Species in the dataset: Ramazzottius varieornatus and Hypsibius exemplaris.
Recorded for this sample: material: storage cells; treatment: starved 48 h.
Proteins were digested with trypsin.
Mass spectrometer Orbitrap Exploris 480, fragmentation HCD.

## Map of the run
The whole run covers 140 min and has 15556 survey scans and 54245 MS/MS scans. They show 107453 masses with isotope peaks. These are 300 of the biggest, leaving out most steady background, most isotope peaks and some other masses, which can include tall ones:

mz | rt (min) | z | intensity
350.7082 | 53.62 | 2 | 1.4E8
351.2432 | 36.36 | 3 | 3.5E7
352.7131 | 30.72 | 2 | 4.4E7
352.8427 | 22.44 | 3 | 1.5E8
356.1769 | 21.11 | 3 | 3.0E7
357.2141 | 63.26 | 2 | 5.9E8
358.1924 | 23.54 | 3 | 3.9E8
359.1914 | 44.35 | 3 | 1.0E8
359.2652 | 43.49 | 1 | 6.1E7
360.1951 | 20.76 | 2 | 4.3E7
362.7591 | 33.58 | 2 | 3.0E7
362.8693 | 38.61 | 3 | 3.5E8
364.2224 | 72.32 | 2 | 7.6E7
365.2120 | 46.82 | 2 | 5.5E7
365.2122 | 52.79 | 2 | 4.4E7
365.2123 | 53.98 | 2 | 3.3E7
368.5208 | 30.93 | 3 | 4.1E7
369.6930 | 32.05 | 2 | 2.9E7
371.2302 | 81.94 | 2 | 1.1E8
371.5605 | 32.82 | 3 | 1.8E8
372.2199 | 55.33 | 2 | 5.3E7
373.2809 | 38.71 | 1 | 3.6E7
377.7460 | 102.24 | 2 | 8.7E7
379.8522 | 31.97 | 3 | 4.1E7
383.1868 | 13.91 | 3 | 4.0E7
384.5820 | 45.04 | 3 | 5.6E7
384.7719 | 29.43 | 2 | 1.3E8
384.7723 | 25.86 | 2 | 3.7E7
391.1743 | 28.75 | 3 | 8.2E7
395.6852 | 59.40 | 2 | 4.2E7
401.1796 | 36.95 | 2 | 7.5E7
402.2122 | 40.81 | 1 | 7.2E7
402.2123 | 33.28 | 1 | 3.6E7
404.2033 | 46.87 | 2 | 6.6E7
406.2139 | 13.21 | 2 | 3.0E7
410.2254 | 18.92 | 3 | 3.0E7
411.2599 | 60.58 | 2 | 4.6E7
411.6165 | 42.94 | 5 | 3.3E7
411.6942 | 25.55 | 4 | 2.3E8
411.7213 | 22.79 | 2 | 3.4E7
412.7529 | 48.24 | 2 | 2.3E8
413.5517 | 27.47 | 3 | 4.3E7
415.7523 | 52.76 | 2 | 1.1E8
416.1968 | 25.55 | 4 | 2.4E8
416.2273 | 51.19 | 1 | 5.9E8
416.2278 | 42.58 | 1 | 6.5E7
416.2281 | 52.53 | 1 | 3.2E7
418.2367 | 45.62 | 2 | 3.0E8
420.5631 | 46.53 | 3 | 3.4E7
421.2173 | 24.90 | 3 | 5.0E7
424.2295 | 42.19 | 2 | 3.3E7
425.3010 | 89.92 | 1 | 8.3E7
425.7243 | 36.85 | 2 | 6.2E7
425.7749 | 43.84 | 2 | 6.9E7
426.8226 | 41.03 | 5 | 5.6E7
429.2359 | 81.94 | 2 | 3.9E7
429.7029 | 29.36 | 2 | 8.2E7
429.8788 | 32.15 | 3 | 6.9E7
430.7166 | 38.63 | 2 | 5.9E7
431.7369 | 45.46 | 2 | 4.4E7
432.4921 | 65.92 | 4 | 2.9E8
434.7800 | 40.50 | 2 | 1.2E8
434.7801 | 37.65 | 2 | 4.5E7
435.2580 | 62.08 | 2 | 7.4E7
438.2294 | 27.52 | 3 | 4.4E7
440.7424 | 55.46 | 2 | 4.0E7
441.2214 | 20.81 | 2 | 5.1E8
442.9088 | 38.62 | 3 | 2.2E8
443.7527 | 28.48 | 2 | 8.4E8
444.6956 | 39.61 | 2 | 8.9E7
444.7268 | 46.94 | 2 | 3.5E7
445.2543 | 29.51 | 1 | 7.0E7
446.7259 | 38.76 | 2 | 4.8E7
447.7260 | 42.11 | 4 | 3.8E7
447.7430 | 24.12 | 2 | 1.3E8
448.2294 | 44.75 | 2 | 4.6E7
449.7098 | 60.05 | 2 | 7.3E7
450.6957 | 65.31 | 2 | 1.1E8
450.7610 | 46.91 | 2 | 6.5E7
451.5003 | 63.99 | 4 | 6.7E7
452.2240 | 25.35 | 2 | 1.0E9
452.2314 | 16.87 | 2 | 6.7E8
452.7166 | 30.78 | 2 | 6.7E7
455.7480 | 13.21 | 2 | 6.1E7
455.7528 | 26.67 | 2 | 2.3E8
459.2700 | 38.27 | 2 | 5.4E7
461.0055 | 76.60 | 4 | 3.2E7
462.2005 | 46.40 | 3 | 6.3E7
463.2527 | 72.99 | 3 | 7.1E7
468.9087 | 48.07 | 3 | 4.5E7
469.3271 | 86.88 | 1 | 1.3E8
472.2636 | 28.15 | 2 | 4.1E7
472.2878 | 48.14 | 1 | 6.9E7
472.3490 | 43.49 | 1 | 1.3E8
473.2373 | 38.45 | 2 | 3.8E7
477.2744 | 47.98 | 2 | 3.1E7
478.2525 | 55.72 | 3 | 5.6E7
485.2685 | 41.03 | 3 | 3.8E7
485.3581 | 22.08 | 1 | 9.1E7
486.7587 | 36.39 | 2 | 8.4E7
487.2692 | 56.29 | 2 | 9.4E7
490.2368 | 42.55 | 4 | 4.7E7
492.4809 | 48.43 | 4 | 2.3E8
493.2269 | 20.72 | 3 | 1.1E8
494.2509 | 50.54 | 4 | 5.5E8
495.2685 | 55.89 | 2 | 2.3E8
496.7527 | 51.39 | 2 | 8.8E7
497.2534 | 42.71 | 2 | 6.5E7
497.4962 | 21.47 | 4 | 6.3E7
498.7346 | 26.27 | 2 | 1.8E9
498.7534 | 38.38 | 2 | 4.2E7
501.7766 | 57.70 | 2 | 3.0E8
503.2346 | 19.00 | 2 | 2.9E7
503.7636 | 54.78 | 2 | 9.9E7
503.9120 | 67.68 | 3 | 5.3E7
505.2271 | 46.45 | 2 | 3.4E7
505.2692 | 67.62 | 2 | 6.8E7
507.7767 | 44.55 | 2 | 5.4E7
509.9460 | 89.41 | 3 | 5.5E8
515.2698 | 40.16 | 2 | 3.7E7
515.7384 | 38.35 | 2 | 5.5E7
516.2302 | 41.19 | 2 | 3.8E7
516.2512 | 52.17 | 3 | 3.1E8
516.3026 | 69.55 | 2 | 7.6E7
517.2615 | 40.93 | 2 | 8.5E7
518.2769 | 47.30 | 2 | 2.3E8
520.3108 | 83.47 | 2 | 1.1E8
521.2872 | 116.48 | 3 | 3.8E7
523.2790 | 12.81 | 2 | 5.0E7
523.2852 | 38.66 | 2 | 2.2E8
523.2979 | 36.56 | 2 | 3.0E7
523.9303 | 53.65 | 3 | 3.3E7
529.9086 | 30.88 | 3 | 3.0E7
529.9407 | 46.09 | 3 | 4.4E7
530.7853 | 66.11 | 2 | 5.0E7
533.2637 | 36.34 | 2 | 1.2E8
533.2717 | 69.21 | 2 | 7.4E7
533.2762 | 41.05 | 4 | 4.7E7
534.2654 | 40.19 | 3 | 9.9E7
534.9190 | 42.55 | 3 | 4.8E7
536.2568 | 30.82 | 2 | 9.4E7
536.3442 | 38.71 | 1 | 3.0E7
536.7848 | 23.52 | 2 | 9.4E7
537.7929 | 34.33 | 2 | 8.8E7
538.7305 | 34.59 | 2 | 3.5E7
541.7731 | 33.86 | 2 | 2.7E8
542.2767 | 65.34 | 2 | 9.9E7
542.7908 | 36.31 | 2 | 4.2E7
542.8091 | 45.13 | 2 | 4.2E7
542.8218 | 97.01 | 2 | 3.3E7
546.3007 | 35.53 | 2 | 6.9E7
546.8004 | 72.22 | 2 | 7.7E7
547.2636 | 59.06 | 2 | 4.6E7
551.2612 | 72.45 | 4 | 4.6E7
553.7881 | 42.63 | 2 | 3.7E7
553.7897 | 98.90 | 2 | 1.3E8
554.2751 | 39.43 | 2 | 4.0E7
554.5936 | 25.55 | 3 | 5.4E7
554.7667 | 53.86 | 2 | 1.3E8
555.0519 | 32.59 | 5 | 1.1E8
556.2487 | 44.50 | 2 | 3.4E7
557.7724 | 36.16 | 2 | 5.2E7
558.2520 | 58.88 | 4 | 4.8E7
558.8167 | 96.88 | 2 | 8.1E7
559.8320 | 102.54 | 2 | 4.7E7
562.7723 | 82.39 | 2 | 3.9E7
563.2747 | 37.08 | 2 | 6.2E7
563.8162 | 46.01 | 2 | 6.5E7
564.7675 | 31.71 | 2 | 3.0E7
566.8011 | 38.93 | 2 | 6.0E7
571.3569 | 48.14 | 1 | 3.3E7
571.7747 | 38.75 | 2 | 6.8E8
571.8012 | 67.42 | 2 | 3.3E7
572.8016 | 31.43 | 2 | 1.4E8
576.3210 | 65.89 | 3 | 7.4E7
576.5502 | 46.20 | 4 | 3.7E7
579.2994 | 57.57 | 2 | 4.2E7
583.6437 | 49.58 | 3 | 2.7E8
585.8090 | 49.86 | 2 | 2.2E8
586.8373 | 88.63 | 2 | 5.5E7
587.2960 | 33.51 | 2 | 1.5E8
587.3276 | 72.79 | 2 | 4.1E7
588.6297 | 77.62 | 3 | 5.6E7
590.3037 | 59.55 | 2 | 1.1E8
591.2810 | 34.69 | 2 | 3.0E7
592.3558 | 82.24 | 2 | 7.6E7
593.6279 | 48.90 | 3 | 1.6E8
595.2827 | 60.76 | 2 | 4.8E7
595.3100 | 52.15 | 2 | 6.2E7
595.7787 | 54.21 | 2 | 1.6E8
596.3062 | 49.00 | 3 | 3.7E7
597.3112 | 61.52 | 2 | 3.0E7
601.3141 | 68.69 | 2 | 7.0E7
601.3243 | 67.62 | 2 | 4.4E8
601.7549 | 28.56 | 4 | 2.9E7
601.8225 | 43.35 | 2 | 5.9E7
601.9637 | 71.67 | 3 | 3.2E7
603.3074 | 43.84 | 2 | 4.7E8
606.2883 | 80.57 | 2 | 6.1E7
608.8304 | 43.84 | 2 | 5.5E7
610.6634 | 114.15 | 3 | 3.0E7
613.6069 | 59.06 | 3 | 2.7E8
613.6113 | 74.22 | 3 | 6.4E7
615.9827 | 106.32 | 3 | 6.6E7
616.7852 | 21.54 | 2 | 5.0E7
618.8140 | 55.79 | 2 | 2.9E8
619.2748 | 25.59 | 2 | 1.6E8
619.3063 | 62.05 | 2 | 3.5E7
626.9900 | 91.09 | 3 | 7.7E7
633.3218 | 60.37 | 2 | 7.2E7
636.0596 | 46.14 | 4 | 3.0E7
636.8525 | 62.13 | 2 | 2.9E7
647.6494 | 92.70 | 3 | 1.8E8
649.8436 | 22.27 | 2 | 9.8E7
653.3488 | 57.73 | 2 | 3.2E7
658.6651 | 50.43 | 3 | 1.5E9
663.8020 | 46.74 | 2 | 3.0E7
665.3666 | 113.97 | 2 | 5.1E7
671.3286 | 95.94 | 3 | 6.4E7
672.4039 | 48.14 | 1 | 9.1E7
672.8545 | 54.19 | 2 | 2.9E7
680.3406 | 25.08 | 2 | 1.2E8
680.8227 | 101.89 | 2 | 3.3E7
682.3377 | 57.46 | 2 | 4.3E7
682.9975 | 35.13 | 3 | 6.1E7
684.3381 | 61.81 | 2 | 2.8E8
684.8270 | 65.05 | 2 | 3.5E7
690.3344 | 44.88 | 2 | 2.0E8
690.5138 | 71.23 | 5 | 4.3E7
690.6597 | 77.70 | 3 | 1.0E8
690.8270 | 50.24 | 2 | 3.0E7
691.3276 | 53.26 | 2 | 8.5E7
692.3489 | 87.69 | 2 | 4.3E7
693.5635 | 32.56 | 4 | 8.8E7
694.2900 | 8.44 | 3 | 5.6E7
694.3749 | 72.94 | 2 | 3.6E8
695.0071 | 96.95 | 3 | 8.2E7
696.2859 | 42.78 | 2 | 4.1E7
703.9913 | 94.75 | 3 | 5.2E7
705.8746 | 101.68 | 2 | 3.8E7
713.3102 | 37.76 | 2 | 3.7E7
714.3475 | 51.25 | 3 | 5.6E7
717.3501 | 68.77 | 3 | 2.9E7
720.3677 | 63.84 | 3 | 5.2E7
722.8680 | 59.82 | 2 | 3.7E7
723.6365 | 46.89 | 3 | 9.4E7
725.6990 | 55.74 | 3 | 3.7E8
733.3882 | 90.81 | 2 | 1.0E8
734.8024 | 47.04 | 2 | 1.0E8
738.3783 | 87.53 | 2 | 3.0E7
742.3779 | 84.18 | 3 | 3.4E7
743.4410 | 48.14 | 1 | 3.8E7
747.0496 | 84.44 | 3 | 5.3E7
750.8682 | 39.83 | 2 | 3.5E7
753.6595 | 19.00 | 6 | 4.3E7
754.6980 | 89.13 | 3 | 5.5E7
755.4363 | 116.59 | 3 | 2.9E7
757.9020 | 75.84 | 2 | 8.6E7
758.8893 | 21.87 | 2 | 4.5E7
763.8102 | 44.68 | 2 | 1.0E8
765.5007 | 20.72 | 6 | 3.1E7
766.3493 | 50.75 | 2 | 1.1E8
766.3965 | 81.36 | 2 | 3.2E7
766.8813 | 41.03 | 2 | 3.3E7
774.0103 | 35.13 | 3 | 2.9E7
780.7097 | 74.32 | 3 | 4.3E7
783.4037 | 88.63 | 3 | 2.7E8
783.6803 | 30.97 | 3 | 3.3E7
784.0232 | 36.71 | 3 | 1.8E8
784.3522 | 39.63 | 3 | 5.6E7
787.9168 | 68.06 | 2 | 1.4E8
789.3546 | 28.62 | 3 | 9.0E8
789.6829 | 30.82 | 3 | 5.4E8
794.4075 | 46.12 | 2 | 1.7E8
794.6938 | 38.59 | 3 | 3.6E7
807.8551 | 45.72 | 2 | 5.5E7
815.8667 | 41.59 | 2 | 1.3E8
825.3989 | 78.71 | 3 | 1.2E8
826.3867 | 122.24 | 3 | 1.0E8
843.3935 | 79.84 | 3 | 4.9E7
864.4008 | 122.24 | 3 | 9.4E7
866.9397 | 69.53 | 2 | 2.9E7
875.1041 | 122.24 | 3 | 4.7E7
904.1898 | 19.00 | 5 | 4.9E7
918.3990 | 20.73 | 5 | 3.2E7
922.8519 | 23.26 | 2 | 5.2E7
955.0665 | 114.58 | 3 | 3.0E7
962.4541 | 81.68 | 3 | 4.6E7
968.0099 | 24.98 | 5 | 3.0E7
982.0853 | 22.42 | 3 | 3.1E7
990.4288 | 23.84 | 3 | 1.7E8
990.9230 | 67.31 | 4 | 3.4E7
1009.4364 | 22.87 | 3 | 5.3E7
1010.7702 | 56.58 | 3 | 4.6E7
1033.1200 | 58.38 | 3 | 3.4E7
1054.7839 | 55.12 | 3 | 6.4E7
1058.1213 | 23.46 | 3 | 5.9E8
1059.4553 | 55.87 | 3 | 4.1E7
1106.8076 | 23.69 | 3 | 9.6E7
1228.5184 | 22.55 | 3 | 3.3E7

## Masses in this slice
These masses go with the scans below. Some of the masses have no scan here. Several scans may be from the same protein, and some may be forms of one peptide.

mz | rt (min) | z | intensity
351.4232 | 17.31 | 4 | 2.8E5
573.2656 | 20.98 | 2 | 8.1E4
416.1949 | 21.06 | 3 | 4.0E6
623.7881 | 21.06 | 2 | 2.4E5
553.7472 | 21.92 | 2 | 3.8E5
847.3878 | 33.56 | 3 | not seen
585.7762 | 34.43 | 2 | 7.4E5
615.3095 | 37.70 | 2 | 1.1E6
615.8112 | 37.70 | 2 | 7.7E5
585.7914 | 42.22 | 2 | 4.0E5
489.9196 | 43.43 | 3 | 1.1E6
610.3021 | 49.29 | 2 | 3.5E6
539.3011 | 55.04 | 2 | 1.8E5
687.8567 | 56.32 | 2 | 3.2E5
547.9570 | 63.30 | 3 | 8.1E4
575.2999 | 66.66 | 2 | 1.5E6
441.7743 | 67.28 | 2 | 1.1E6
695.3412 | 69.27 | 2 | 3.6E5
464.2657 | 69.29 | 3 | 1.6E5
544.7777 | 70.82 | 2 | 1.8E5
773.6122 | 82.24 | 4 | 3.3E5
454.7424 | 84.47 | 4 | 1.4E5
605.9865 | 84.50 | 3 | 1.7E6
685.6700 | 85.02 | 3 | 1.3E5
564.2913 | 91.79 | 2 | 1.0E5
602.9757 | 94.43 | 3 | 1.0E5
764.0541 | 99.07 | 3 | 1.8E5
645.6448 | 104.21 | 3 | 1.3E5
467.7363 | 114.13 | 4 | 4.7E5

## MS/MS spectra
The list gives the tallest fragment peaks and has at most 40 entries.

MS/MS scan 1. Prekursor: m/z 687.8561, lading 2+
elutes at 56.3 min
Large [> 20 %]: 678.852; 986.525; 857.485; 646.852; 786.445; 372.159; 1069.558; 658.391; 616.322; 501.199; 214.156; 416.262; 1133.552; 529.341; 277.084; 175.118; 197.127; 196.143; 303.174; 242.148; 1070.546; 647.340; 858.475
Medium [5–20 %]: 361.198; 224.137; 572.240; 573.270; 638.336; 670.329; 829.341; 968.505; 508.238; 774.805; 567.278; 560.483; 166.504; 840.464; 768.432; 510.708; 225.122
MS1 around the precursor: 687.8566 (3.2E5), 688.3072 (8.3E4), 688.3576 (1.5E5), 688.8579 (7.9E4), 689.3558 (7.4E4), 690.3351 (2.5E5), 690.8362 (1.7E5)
Candidate sequences:
#1 QLM(ox)EAQEIIQR 0.99
Fragment matches: y1 +R (175.118); y2 +Q (303.174); y3 +I (416.262); y4 +I (529.341); y5 +E (658.391); y6 +Q (786.445); y7 +A (857.485); y8 +E (986.525); y9 +M(ox) (1133.552); y9++ (567.278); b2 +QL (242.148); y6-H2O (768.432); y7-NH3 (840.464); y8-H2O (968.505); y9-CH4SO (1069.558); b2-H2O (224.137); b2-NH3 (225.122); b3-NH3 (372.159); b4-NH3 (501.199); b5-NH3 (572.240); b7-NH3 (829.341); a2 (214.156); parent-H2O++ (678.852); int(M(ox)E) (277.084)

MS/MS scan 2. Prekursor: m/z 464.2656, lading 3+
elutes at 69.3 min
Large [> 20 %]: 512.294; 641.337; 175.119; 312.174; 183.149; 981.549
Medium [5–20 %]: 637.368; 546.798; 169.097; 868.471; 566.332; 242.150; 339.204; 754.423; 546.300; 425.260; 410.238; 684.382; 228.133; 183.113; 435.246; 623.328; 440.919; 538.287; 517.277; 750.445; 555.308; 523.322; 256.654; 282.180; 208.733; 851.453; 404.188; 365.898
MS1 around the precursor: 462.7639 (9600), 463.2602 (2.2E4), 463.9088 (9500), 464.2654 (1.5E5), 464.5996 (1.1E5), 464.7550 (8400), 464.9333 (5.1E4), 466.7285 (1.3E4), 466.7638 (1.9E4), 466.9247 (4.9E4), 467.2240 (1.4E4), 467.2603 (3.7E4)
Candidate sequences:
#1 APIQLNLESIHR 0.99
Fragment matches: y1 +R (175.119); y2 +H (312.174); y3 +I (425.260); y4 +S (512.294); y4++ (256.654); y5 +E (641.337); y6 +L (754.423); y7 +N (868.471); y8 +L (981.549); y9++ +Q (555.308); b2 +AP (169.097); b3 +I (282.180); b4 +Q (410.238); b5 +L (523.322); b6 +N (637.368); b7 +L (750.445); y5-H2O (623.328); y7-NH3 (851.453); y9-H2O++ (546.300); y9-NH3++ (546.798); int(LN) (228.133); int(IQ) (242.150); int(PIQ) (339.204); int(PIQLN) (566.332)

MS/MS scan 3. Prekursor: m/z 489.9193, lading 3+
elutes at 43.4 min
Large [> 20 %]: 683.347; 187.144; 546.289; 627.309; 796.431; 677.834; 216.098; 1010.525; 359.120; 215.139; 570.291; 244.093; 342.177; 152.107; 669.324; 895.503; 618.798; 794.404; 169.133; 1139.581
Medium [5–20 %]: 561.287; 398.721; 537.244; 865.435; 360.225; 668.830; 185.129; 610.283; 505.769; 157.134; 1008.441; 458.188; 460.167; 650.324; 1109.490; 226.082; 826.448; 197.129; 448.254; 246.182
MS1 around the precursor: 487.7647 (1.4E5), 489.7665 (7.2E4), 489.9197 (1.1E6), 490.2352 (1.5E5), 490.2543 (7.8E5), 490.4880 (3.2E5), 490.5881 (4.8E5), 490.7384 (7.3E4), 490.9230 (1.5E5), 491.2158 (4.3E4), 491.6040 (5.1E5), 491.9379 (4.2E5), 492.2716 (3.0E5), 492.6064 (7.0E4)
Candidate sequences:
#1 LTNEDVLHGENVK 0.99
Fragment matches: y2 +VK (246.182); y3 +N (360.225); y5 +GE (546.289); y6 +H (683.347); y6++ (342.177); y7 +L (796.431); y7++ (398.721); y8 +V (895.503); y8++ (448.254); y9 +D (1010.525); y9++ (505.769); y10 +E (1139.581); y10++ (570.291); y11++ +N (627.309); y12++ +T (677.834); b2 +LT (215.139); y10-H2O++ (561.287); y11-NH3++ (618.798); y12-H2O++ (668.830); y12-NH3++ (669.324); b2-H2O (197.129); a2 (187.144); int(TN) (216.098); int(NE-H2O) (226.082); int(NE) (244.093); int(NED) (359.120); int(NEDV) (458.188); int(TNED) (460.167)

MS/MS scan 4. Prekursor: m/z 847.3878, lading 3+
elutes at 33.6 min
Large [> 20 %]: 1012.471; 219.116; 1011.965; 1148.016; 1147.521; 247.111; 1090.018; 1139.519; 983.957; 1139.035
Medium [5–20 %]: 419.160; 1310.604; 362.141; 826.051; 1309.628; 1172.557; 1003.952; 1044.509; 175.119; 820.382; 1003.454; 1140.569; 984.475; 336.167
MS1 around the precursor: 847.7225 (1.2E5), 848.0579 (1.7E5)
Candidate sequences:
#1 M(ox)VDGVGGQQQSQHQQQEQQLDR 0.90
Fragment matches: y1 +R (175.119); y8 (1044.509); y9 +Q (1172.557); y10 +H (1309.628); y17++ (1011.965); y19++ +GV (1090.018); y20++ +D (1147.521); b2 +M(ox)V (247.111); b3 +D (362.141); b4 +G (419.160); y17-NH3++ (1003.454); y20-NH3++ (1139.035); a2 (219.116); y17-NH3++ iso1 (1003.952); y17++ iso1 (1012.471); y20++ iso1 (1148.016)

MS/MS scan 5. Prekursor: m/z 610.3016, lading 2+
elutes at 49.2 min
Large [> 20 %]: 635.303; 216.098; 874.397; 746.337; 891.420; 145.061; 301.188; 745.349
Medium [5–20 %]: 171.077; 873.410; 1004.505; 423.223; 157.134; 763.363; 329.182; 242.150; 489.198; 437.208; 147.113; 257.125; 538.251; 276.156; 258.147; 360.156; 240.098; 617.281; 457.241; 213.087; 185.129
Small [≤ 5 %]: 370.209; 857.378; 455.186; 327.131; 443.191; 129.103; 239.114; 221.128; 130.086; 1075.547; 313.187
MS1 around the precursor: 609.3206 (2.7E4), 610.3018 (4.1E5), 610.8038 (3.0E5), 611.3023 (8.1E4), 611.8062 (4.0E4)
Candidate sequences:
#1 SGAIQQPDFEK 0.99
Fragment matches: y1 +K (147.113); y2 +E (276.156); y3 +F (423.223); y4 +D (538.251); y5 +P (635.303); y6 +Q (763.363); y7 +Q (891.420); y8 +I (1004.505); y9 +A (1075.547); b2 +SG (145.061); b3 +A (216.098); b4 +I (329.182); b5 +Q (457.241); y1-H2O (129.103); y1-NH3 (130.086); y2-H2O (258.147); y6-H2O (745.349); y6-NH3 (746.337); y7-H2O (873.410); y7-NH3 (874.397); y7-H2O++ (437.208); a4 (301.188); int(AI-CO) (157.134); int(AI) (185.129); int(PD) (213.087); int(IQ) (242.150); int(QQ) (257.125); int(AIQ) (313.187); int(PDF) (360.156); int(IQQ) (370.209); int(PDFE) (489.198)

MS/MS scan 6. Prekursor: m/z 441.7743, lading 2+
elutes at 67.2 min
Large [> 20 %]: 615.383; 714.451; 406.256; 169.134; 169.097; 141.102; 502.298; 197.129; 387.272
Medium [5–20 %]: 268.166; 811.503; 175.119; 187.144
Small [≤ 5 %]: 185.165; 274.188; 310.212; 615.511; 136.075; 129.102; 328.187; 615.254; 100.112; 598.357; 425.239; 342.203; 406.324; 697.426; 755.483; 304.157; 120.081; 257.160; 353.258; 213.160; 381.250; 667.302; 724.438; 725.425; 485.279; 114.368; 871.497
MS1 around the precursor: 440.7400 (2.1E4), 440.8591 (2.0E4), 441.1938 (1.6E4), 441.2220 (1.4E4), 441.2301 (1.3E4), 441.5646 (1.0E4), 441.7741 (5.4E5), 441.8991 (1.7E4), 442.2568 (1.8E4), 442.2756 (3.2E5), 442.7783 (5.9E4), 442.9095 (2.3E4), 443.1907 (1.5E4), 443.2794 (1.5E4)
Candidate sequences:
#1 APVIDLVR 0.99
Fragment matches: y1 +R (175.119); y2 +V (274.188); y3 +L (387.272); y4 +D (502.298); y5 +I (615.383); y6 +V (714.451); y7 +P (811.503); y7++ (406.256); b2 +AP (169.097); b3 +V (268.166); b4 +I (381.250); y2-NH3 (257.160); y5-NH3 (598.357); y6-NH3 (697.426); a2 (141.102); a4 (353.258); int(PV-CO) (169.134); int(VI-CO) (185.165); int(PV) (197.129); int(VI) (213.160); int(PVI) (310.212); int(VID) (328.187); int(IDL) (342.203); int(PVID) (425.239)

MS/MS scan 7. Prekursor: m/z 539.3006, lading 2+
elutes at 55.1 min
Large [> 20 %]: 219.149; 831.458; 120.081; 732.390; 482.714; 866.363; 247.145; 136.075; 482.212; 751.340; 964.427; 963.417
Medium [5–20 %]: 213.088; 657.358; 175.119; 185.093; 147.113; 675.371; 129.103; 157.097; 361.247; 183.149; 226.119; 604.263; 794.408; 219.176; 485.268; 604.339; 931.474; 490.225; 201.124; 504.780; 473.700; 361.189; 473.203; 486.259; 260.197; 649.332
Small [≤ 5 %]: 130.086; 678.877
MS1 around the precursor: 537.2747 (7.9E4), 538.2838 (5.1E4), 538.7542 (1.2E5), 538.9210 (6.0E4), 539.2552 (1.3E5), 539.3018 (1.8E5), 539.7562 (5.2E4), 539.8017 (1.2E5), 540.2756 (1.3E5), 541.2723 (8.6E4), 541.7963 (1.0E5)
Candidate sequences:
#1 FVVGAGGETIK 0.98
Fragment matches: y1 +K (147.113); y2 +I (260.197); y3 +T (361.247); y7 (675.371); y8 +G (732.390); y9 +V (831.458); b2 +FV (247.145); y1-H2O (129.103); y1-NH3 (130.086); y7-H2O (657.358); a2 (219.149); int(VG) (157.097); imm F (120.081)

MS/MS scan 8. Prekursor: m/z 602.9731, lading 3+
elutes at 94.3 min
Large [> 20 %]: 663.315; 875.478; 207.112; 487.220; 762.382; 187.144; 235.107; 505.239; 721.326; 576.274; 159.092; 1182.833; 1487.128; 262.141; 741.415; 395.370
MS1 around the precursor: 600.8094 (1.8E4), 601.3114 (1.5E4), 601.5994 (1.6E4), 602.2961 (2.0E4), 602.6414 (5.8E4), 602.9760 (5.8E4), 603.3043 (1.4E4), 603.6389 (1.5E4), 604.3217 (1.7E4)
Candidate sequences:
#1 FSPSSTNPLIVSAGWDK with an M+1 precursor 0.98
Fragment matches: y2 +DK (262.141); y4 +GW (505.239); y5 +A (576.274); y6 +S (663.315); y7 +V (762.382); y8 +I (875.478); b2 +FS (235.107); b7 (721.326); a2 (207.112); int(PSSTN) (487.220); imm W (159.092)

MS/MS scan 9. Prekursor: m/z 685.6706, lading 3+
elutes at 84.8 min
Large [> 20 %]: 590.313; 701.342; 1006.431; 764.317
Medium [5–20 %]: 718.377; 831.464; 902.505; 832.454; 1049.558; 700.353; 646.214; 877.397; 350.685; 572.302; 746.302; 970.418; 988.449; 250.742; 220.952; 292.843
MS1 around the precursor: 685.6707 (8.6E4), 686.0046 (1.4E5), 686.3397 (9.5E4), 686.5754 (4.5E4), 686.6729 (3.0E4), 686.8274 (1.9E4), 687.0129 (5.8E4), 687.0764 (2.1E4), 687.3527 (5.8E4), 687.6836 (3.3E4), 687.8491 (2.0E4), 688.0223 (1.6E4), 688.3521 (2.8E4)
Candidate sequences:
#1 VTTM(ox)DAELEFAIQPSTTGK 0.90
Fragment matches: y6 (590.313); y7 +Q (718.377); y8 +I (831.464); y9 +A (902.505); y10 +F (1049.558); b7 (764.317); b8 +L (877.397); b9 +E (1006.431); y6-H2O (572.302); y7-H2O (700.353); y7-NH3 (701.342); y7-H2O++ (350.685); b7-H2O (746.302); b9-H2O (988.449)

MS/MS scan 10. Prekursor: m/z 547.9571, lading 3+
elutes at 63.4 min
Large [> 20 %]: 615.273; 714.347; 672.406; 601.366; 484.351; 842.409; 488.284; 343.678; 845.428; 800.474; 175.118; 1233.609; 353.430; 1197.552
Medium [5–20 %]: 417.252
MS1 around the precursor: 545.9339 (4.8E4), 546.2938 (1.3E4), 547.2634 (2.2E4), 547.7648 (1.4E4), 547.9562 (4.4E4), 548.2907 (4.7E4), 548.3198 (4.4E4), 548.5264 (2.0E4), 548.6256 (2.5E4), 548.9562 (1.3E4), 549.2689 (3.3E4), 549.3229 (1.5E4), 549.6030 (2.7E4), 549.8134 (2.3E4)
Candidate sequences:
#1 VDRDEVQQALANGVK 0.99
Fragment matches: y4 (417.252); y5 +A (488.284); y6 +L (601.366); y7 +A (672.406); y8 +Q (800.474); b5 (615.273); b6 +V (714.347); b7 +Q (842.409)

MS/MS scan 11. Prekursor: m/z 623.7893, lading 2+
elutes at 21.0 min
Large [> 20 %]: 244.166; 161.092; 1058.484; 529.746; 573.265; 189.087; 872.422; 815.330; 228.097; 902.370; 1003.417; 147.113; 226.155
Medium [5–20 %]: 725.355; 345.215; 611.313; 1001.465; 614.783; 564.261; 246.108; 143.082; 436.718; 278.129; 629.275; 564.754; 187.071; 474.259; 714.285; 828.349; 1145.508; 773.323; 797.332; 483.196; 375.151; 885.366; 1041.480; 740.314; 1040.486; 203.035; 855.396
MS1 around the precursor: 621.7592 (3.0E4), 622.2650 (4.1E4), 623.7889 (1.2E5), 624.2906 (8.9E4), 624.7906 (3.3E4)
Candidate sequences:
#1 TSGEFNHETPK 0.99
Fragment matches: y1 +K (147.113); y2 +P (244.166); y3 +T (345.215); y4 +E (474.259); y5 +H (611.313); y6 +N (725.355); y7 +F (872.422); y7++ (436.718); y8 +E (1001.465); y9 +G (1058.484); y9++ (529.746); y10 +S (1145.508); y10++ (573.265); b2 +TS (189.087); b3 +G (246.108); b4 +E (375.151); b7 +FNH (773.323); b8 +E (902.370); b9 +T (1003.417); y2-H2O (226.155); y7-NH3 (855.396); y9-H2O (1040.486); y9-NH3 (1041.480); y10-H2O++ (564.261); y10-NH3++ (564.754); b3-H2O (228.097); a2 (161.092); parent-H2O++ (614.783); int(GE) (187.071)

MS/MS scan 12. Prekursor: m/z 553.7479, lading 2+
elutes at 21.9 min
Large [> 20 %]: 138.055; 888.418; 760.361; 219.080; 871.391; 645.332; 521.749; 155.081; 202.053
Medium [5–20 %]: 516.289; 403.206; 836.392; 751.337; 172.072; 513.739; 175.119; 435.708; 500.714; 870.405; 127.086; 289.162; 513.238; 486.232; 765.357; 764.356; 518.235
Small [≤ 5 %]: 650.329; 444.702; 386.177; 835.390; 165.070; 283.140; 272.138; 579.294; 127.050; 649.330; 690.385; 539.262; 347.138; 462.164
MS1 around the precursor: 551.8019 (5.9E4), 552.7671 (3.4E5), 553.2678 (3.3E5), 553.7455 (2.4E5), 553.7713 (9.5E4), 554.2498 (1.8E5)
Candidate sequences:
#1 AM(ox)QDELNNR 0.99
Fragment matches: y1 +R (175.119); y2 +N (289.162); y3 +N (403.206); y4 +L (516.289); y5 +E (645.332); y6 +D (760.361); y7 +Q (888.418); y8++ +M(ox) (518.235); b2 +AM(ox) (219.080); b3 +Q (347.138); b4 +D (462.164); y2-NH3 (272.138); y3-NH3 (386.177); y7-H2O (870.405); y7-NH3 (871.391); y7-H2O++ (435.708); y8-CH4SO++ (486.232); b2-CH4SO (155.081); b3-CH4SO (283.140); parent-CH4SO++ (521.749)

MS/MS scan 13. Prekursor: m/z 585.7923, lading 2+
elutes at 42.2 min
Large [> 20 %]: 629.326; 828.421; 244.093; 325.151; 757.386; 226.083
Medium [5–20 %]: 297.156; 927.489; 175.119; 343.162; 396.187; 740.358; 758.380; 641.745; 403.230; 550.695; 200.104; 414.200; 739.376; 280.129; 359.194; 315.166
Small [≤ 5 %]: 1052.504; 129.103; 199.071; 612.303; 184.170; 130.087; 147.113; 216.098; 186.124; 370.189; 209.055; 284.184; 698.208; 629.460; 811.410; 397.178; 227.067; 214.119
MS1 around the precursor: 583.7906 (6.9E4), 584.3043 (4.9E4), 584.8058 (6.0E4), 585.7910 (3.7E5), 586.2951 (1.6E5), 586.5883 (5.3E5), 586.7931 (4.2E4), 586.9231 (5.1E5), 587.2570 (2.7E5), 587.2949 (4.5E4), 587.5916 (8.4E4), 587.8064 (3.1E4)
Candidate sequences:
#1 ENVAQPELDR 0.99
Fragment matches: y1 +R (175.119); y3 +LD (403.230); y5 +PE (629.326); y5++ (315.166); y6 +Q (757.386); y7 +A (828.421); y8 +V (927.489); b2 +EN (244.093); b3 +V (343.162); b4 +A (414.200); y5-NH3 (612.303); y6-H2O (739.376); y6-NH3 (740.358); y6-H2O++ (370.189); b2-H2O (226.083); b2-NH3 (227.067); b3-H2O (325.151); b4-H2O (396.187); a2 (216.098); int(NV-CO) (186.124); int(AQ) (200.104); int(NV) (214.119); int(AQP) (297.156)

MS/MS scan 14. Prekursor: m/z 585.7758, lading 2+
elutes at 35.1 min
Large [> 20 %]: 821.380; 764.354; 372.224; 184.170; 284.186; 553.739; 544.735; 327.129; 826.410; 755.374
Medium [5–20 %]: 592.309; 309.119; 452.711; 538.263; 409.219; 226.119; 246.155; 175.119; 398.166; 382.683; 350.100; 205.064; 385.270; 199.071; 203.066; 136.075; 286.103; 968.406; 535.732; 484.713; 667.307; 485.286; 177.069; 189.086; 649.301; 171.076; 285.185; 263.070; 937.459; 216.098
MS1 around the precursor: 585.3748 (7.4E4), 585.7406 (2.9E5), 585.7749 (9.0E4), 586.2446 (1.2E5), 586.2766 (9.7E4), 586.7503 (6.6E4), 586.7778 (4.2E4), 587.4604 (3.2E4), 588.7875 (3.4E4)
Candidate sequences:
#1 ESQAYGYPQK 0.90
Fragment matches: y3 +PQK (372.224); y5 +GY (592.309); y6 +Y (755.374); y7 +A (826.410); y8-NH3 (937.459); b2-H2O (199.071); b3-H2O (327.129); b4-H2O (398.166); a2 (189.086); imm Y (136.075)

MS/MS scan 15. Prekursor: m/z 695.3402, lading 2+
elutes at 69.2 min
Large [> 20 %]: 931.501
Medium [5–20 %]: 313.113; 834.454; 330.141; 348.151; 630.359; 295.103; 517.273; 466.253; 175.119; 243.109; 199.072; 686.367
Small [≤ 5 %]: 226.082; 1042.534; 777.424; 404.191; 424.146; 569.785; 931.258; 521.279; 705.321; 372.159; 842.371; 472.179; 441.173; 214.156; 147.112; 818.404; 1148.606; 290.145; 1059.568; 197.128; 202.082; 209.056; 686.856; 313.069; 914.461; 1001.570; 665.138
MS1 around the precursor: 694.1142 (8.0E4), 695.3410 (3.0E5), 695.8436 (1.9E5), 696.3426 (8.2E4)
Candidate sequences:
#1 ESNQPGFLLNDR 0.99
Fragment matches: y1 +R (175.119); y2 +D (290.145); y3 +N (404.191); y4 +L (517.273); y5 +L (630.359); y6 +F (777.424); y7 +G (834.454); y8 +P (931.501); y8++ (466.253); y9 +Q (1059.568); y8-NH3 (914.461); y9-NH3 (1042.534); y9-H2O++ (521.279); b2-H2O (199.072); b3-H2O (313.113); b4-H2O (441.173); int(SN) (202.082); int(NQ) (243.109); int(SNQ) (330.141)

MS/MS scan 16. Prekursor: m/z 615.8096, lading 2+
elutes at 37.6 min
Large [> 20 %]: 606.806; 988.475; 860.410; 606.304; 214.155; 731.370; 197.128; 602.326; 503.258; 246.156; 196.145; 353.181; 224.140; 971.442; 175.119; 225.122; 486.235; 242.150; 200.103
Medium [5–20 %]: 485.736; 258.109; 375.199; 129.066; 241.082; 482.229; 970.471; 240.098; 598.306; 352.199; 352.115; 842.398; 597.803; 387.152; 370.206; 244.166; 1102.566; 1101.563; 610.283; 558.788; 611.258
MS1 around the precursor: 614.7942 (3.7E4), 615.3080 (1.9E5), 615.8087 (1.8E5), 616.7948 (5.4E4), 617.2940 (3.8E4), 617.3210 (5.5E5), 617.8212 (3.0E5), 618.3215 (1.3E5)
Candidate sequences:
#1 QLQEEVQEAR with an M+1 precursor 0.99
Fragment matches: y1 +R (175.119); y2 +A (246.156); y3 +E (375.199); y4 +Q (503.258); y5 +V (602.326); y6 +E (731.370); y7 +E (860.410); y8 +Q (988.475); y9 +L (1101.563); b2 +QL (242.150); b3 +Q (370.206); y4-NH3 (486.235); y7-H2O (842.398); y8-H2O (970.471); y8-NH3 (971.442); y8-H2O++ (485.736); b2-H2O (224.140); b2-NH3 (225.122); b3-H2O (352.199); b3-NH3 (353.181); b4-NH3 (482.229); b5-H2O (610.283); a2 (214.155); parent-H2O++ (606.304); int(QE-H2O) (240.098); int(QE) (258.109); int(QEE) (387.152); parent-H2O++ iso1 (606.806); y9 iso1 (1102.566)

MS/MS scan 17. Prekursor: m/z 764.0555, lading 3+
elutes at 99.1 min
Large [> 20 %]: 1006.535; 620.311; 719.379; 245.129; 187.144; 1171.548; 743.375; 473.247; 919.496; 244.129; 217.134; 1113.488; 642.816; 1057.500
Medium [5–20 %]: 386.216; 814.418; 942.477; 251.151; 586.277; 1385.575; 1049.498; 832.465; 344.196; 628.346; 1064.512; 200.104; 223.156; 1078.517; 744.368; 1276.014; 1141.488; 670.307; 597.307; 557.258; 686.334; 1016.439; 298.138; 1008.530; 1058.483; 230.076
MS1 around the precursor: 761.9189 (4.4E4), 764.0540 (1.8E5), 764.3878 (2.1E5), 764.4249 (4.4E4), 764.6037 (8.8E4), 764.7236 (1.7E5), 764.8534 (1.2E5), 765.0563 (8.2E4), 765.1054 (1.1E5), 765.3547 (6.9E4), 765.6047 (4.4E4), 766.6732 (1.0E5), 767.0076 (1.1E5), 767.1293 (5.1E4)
Candidate sequences:
#1 HLYTLDAQDNISSLVFSPNR 0.99
Fragment matches: y3 +PNR (386.216); y4 +S (473.247); y5 +F (620.311); y6 +V (719.379); y7 +L (832.465); y8 +S (919.496); y9 +S (1006.535); b2 +HL (251.151); b5 +YTL (628.346); b6 +D (743.375); b7 +A (814.418); b8 +Q (942.477); b9 +D (1057.500); b10 +N (1171.548); b10++ (586.277); b11++ +I (642.816); b12++ +S (686.334); a2 (223.156); int(AQ) (200.104); int(DN) (230.076)

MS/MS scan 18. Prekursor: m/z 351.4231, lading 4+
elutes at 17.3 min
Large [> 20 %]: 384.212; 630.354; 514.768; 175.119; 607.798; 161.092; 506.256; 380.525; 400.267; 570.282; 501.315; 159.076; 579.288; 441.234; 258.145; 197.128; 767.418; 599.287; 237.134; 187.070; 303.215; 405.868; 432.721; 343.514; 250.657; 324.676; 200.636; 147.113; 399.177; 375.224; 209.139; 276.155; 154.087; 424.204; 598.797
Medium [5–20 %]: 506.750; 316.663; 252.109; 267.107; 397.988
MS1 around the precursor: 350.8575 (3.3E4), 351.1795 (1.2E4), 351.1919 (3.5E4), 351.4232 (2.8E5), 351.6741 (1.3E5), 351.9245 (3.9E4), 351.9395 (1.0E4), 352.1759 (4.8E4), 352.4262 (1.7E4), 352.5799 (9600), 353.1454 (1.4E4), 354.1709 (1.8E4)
Relative to scan 11, the neutral mass is about 156.10 Da heavier. Shifted by that mass: scan 11's y1 to 303.215 (y2 here), y2 to 400.267 (y3 here), y3 to 501.315 (y4 here), y4 to 630.354 (y5 here), y5 to 767.418 (y6 here).
Candidate sequences:
#1 TSGEFNHETPKR 0.99
Fragment matches: y1 +R (175.119); y2 +K (303.215); y3 +P (400.267); y3++ (200.636); y4 +T (501.315); y5 +E (630.354); y6 +H (767.418); y6++ (384.212); y7++ +N (441.234); y8++ +F (514.768); y8+++ (343.514); y9++ +E (579.288); y10++ +G (607.798); y7-NH3++ (432.721); y8-NH3++ (506.256); y9-H2O++ (570.282); y10-H2O++ (598.797); y10-NH3++ (599.287); a2 (161.092); int(GE-CO) (159.076); int(GE) (187.070); int(NH) (252.109); int(HE) (267.107); int(FNH) (399.177)

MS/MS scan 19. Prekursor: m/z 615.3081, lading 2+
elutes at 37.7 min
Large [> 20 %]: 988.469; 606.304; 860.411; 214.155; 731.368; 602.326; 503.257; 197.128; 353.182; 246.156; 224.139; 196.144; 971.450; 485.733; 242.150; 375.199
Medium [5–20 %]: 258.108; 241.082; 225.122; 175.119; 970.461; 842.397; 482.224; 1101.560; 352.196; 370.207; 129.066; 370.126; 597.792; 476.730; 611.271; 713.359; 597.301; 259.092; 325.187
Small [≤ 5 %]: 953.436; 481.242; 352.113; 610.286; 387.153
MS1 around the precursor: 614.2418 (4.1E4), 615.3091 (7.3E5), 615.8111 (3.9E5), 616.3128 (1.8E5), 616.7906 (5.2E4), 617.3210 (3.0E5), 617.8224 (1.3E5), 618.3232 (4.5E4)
Candidate sequences:
#1 QLQEEVQEAR 0.99
Fragment matches: y1 +R (175.119); y2 +A (246.156); y3 +E (375.199); y4 +Q (503.257); y5 +V (602.326); y6 +E (731.368); y7 +E (860.411); y8 +Q (988.469); y9 +L (1101.560); b2 +QL (242.150); b3 +Q (370.207); y6-H2O (713.359); y7-H2O (842.397); y8-H2O (970.461); y8-NH3 (971.450); y8-H2O++ (485.733); b2-H2O (224.139); b2-NH3 (225.122); b3-H2O (352.196); b3-NH3 (353.182); b4-H2O (481.242); b4-NH3 (482.224); b5-H2O (610.286); b5-NH3 (611.271); a2 (214.155); parent-H2O++ (606.304); int(EE-H2O) (241.082); int(QE) (258.108); int(EE) (259.092); int(QEE) (387.153)

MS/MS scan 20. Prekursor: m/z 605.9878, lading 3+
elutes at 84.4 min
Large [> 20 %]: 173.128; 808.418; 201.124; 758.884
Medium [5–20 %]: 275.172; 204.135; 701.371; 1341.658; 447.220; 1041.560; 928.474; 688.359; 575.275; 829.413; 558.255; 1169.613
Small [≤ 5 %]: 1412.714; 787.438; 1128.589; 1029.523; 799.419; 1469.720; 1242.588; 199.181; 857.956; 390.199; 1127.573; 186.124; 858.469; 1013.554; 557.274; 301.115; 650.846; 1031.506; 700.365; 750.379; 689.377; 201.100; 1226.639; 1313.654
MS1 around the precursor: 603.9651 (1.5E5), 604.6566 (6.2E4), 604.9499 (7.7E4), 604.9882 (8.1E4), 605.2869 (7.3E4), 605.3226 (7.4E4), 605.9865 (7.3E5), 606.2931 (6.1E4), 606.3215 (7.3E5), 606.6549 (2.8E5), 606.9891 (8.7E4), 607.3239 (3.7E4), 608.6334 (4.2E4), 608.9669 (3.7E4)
Candidate sequences:
#1 TVVDTLRDEVIQGDAGK 0.99
Fragment matches: y2 +GK (204.135); y3 +A (275.172); y4 +D (390.199); y5 +G (447.220); y6 +Q (575.275); y7 +I (688.359); y8 +V (787.438); y10 +DE (1031.506); y12++ +LR (650.846); y13++ +T (701.371); y14++ +D (758.884); y15++ +V (808.418); y16++ +V (857.956); b2 +TV (201.124); b9 (1029.523); b10 +V (1128.589); y2-H2O (186.124); y6-H2O (557.274); y6-NH3 (558.255); y15-H2O++ (799.419); a2 (173.128); int(QGD) (301.115)

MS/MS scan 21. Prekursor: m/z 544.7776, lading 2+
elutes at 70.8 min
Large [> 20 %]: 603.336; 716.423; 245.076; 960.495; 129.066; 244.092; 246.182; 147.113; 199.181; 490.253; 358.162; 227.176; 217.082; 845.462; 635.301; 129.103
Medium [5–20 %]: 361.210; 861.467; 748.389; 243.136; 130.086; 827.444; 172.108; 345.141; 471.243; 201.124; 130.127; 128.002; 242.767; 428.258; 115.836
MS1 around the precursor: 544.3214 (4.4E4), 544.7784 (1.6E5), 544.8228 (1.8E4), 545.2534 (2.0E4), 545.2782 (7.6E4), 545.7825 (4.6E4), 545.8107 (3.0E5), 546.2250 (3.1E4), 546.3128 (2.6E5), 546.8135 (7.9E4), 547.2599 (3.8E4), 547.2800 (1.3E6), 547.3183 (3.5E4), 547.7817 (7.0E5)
Candidate sequences:
#1 GADELLEDVK 0.99
Fragment matches: y1 +K (147.113); y2 +V (246.182); y3 +D (361.210); y4 +E (490.253); y5 +L (603.336); y6 +L (716.423); y7 +E (845.462); y8 +D (960.495); b2 +GA (129.066); b3 +D (244.092); y1-H2O (129.103); y1-NH3 (130.086); y7-H2O (827.444); int(LL-CO) (199.181); int(DE-CO) (217.082); int(LL) (227.176); int(EL) (243.136); int(DE) (245.076); int(DEL) (358.162); int(DELL) (471.243)

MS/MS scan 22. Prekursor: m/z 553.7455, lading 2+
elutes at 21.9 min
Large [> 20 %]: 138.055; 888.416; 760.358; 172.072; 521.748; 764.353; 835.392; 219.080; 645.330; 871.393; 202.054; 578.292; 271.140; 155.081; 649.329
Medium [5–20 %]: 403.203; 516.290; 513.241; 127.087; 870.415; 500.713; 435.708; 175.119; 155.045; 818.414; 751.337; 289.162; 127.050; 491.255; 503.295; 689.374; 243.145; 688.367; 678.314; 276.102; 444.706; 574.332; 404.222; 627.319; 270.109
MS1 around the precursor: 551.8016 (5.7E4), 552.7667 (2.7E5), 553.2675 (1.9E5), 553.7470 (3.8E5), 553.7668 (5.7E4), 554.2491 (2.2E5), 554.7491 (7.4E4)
Same precursor as scan 12 and at about the same time. Shared peaks include scan 12's b2, y1, y2, y3, y4, y5, y6 and y7.
Candidate sequences:
#1 AM(ox)QDELNNR 0.90
Fragment matches: y1 +R (175.119); y2 +N (289.162); y3 +N (403.203); y4 +L (516.290); y5 +E (645.330); y6 +D (760.358); y7 +Q (888.416); b2 +AM(ox) (219.080); y5-H2O (627.319); y7-NH3 (871.393); y7-H2O++ (435.708); b2-CH4SO (155.081); parent-CH4SO++ (521.748)

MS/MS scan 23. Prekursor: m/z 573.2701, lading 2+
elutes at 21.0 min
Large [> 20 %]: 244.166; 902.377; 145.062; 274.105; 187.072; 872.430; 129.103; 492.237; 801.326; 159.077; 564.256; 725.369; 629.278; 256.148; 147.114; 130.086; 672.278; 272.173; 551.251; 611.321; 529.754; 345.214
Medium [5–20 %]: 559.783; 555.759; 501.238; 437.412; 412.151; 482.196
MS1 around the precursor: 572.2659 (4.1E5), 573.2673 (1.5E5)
Against scan 11, this peptide measures about 101.04 Da lighter. Recurring here: that scan's y1, y2, y3, y5, y6, y7 and y9++. Moved by the same mass: that scan's b4 to 274.105 (b3 here), b7 to 672.278 (b6 here), b8 to 801.326 (b7 here), b9 to 902.377 (b8 here).
Candidate sequences:
#1 SGEFNHETPK 0.90
Fragment matches: y1 +K (147.114); y2 +P (244.166); y3 +T (345.214); y5 +HE (611.321); y6 +N (725.369); y7 +F (872.430); y8++ +E (501.238); y9++ +G (529.754); b2 +SG (145.062); b3 +E (274.105); b6 +FNH (672.278); b7 +E (801.326); b8 +T (902.377); y1-H2O (129.103); y1-NH3 (130.086); y8-H2O++ (492.237); parent-H2O++ (564.256); int(GE-CO) (159.077); int(GE) (187.072)

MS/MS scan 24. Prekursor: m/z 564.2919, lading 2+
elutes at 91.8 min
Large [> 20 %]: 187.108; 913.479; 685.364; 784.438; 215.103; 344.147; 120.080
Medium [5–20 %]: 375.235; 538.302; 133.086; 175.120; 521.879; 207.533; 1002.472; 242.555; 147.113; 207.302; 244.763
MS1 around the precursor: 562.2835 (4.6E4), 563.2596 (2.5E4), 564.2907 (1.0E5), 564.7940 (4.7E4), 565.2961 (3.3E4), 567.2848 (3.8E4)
Candidate sequences:
#1 DVEVFYSLR 0.99
Fragment matches: y1 +R (175.120); y3 +SL (375.235); y4 +Y (538.302); y5 +F (685.364); y6 +V (784.438); y7 +E (913.479); b2 +DV (215.103); b3 +E (344.147); a2 (187.108); imm F (120.080)

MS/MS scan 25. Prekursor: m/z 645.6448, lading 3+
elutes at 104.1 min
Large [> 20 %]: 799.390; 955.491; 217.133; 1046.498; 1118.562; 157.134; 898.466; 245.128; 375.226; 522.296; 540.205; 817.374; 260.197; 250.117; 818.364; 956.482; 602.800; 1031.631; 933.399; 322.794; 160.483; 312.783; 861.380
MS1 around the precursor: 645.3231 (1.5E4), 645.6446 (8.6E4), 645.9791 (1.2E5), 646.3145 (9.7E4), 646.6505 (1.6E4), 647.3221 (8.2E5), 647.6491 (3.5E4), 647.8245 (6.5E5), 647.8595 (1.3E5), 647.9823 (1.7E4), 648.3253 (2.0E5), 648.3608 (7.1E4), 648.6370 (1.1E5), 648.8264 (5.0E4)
Candidate sequences:
#1 IAQDLEM(ox)YGVNYFDIK 0.90
Fragment matches: y2 +IK (260.197); y3 +D (375.226); y4 +F (522.296); y6 +NY (799.390); y7 +V (898.466); y8 +G (955.491); y9 +Y (1118.562); b7 (817.374); a2 (157.134)

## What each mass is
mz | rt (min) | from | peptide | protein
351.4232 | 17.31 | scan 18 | TSGEFNHETPKR | DUF19 domain-containing protein (A0A1D1UUE4)
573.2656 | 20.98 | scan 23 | SGEFNHETPK | DUF19 domain-containing protein (A0A1D1UUE4)
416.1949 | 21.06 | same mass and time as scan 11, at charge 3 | TSGEFNHETPK | DUF19 domain-containing protein (A0A1D1UUE4)
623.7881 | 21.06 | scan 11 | TSGEFNHETPK | DUF19 domain-containing protein (A0A1D1UUE4)
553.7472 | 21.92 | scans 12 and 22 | AM(ox)QDELNNR | Moesin/ezrin/radixin homolog 1 (A0A1D1VD02)
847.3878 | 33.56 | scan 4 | M(ox)VDGVGGQQQSQHQQQEQQLDR | K Homology domain-containing protein (A0A1D1UDT7)
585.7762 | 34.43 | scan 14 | ESQAYGYPQK | Small ribosomal subunit protein RACK1 (A0A1D1VAQ7)
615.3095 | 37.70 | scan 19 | QLQEEVQEAR | Moesin/ezrin/radixin homolog 1 (A0A1D1VD02)
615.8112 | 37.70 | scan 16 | QLQEEVQEAR with an M+1 precursor | Moesin/ezrin/radixin homolog 1 (A0A1D1VD02)
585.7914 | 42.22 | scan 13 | ENVAQPELDR | Moesin/ezrin/radixin homolog 1 (A0A1D1VD02)
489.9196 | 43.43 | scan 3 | LTNEDVLHGENVK | Moesin/ezrin/radixin homolog 1 (A0A1D1VD02)
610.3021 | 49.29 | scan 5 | SGAIQQPDFEK | DUF19 domain-containing protein (A0A1D1UUE4)
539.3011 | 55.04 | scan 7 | FVVGAGGETIK | K Homology domain-containing protein (A0A1D1UDT7)
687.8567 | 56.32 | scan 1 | QLM(ox)EAQEIIQR | Moesin/ezrin/radixin homolog 1 (A0A1D1VD02)
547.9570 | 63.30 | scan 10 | VDRDEVQQALANGVK | K Homology domain-containing protein (A0A1D1UDT7)
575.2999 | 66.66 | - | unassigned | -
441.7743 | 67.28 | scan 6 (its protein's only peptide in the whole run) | APVIDLVR | Large ribosomal subunit protein uL15 (A0A1D1VD29) (rests on one peptide)
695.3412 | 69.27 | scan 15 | ESNQPGFLLNDR | Moesin/ezrin/radixin homolog 1 (A0A1D1VD02)
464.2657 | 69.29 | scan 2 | APIQLNLESIHR | K Homology domain-containing protein (A0A1D1UDT7)
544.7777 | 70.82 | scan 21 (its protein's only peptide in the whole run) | GADELLEDVK | Zinc finger CHCC-type domain-containing protein (A0A1D1UI23) (rests on one peptide)
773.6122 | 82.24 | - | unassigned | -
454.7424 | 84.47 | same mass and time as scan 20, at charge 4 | TVVDTLRDEVIQGDAGK | Small ribosomal subunit protein RACK1 (A0A1D1VAQ7)
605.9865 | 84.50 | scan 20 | TVVDTLRDEVIQGDAGK | Small ribosomal subunit protein RACK1 (A0A1D1VAQ7)
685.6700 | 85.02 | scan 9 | VTTM(ox)DAELEFAIQPSTTGK | Moesin/ezrin/radixin homolog 1 (A0A1D1VD02)
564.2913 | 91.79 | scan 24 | DVEVFYSLR | K Homology domain-containing protein (A0A1D1UDT7)
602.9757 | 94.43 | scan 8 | FSPSSTNPLIVSAGWDK with an M+1 precursor | Small ribosomal subunit protein RACK1 (A0A1D1VAQ7)
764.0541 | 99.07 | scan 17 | HLYTLDAQDNISSLVFSPNR | Small ribosomal subunit protein RACK1 (A0A1D1VAQ7)
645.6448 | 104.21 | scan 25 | IAQDLEM(ox)YGVNYFDIK | Moesin/ezrin/radixin homolog 1 (A0A1D1VD02)
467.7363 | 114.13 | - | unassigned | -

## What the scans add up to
- Scans 1, 3, 9, 12, 13, 15, 16, 19, 22 and 25: 8 peptides of Moesin/ezrin/radixin homolog 1 (RvY_10516-1, A0A1D1VD02). These scans cover residues 10-28, 141-152, 195-210, 347-355, 358-368, 438-447, 501-510 and 540-552 of its 579 residues.
- Scans 2, 4, 7, 10 and 24: 5 peptides of K Homology domain-containing protein (RvY_00731-1, A0A1D1UDT7). These scans cover residues 62-85, 132-143, 311-321 and 515-536 of its 654 residues.
- Scans 5, 11, 18 and 23: 4 peptides of DUF19 domain-containing protein (RvY_05240-1, A0A1D1UUE4). These scans cover residues 67-77 and 156-167 of its 234 residues.
- Scans 8, 14, 17 and 20: 4 peptides of Small ribosomal subunit protein RACK1 (RvY_08518-1, A0A1D1VAQ7). These scans cover residues 56-65, 164-180, 234-253 and 273-289 of its 335 residues.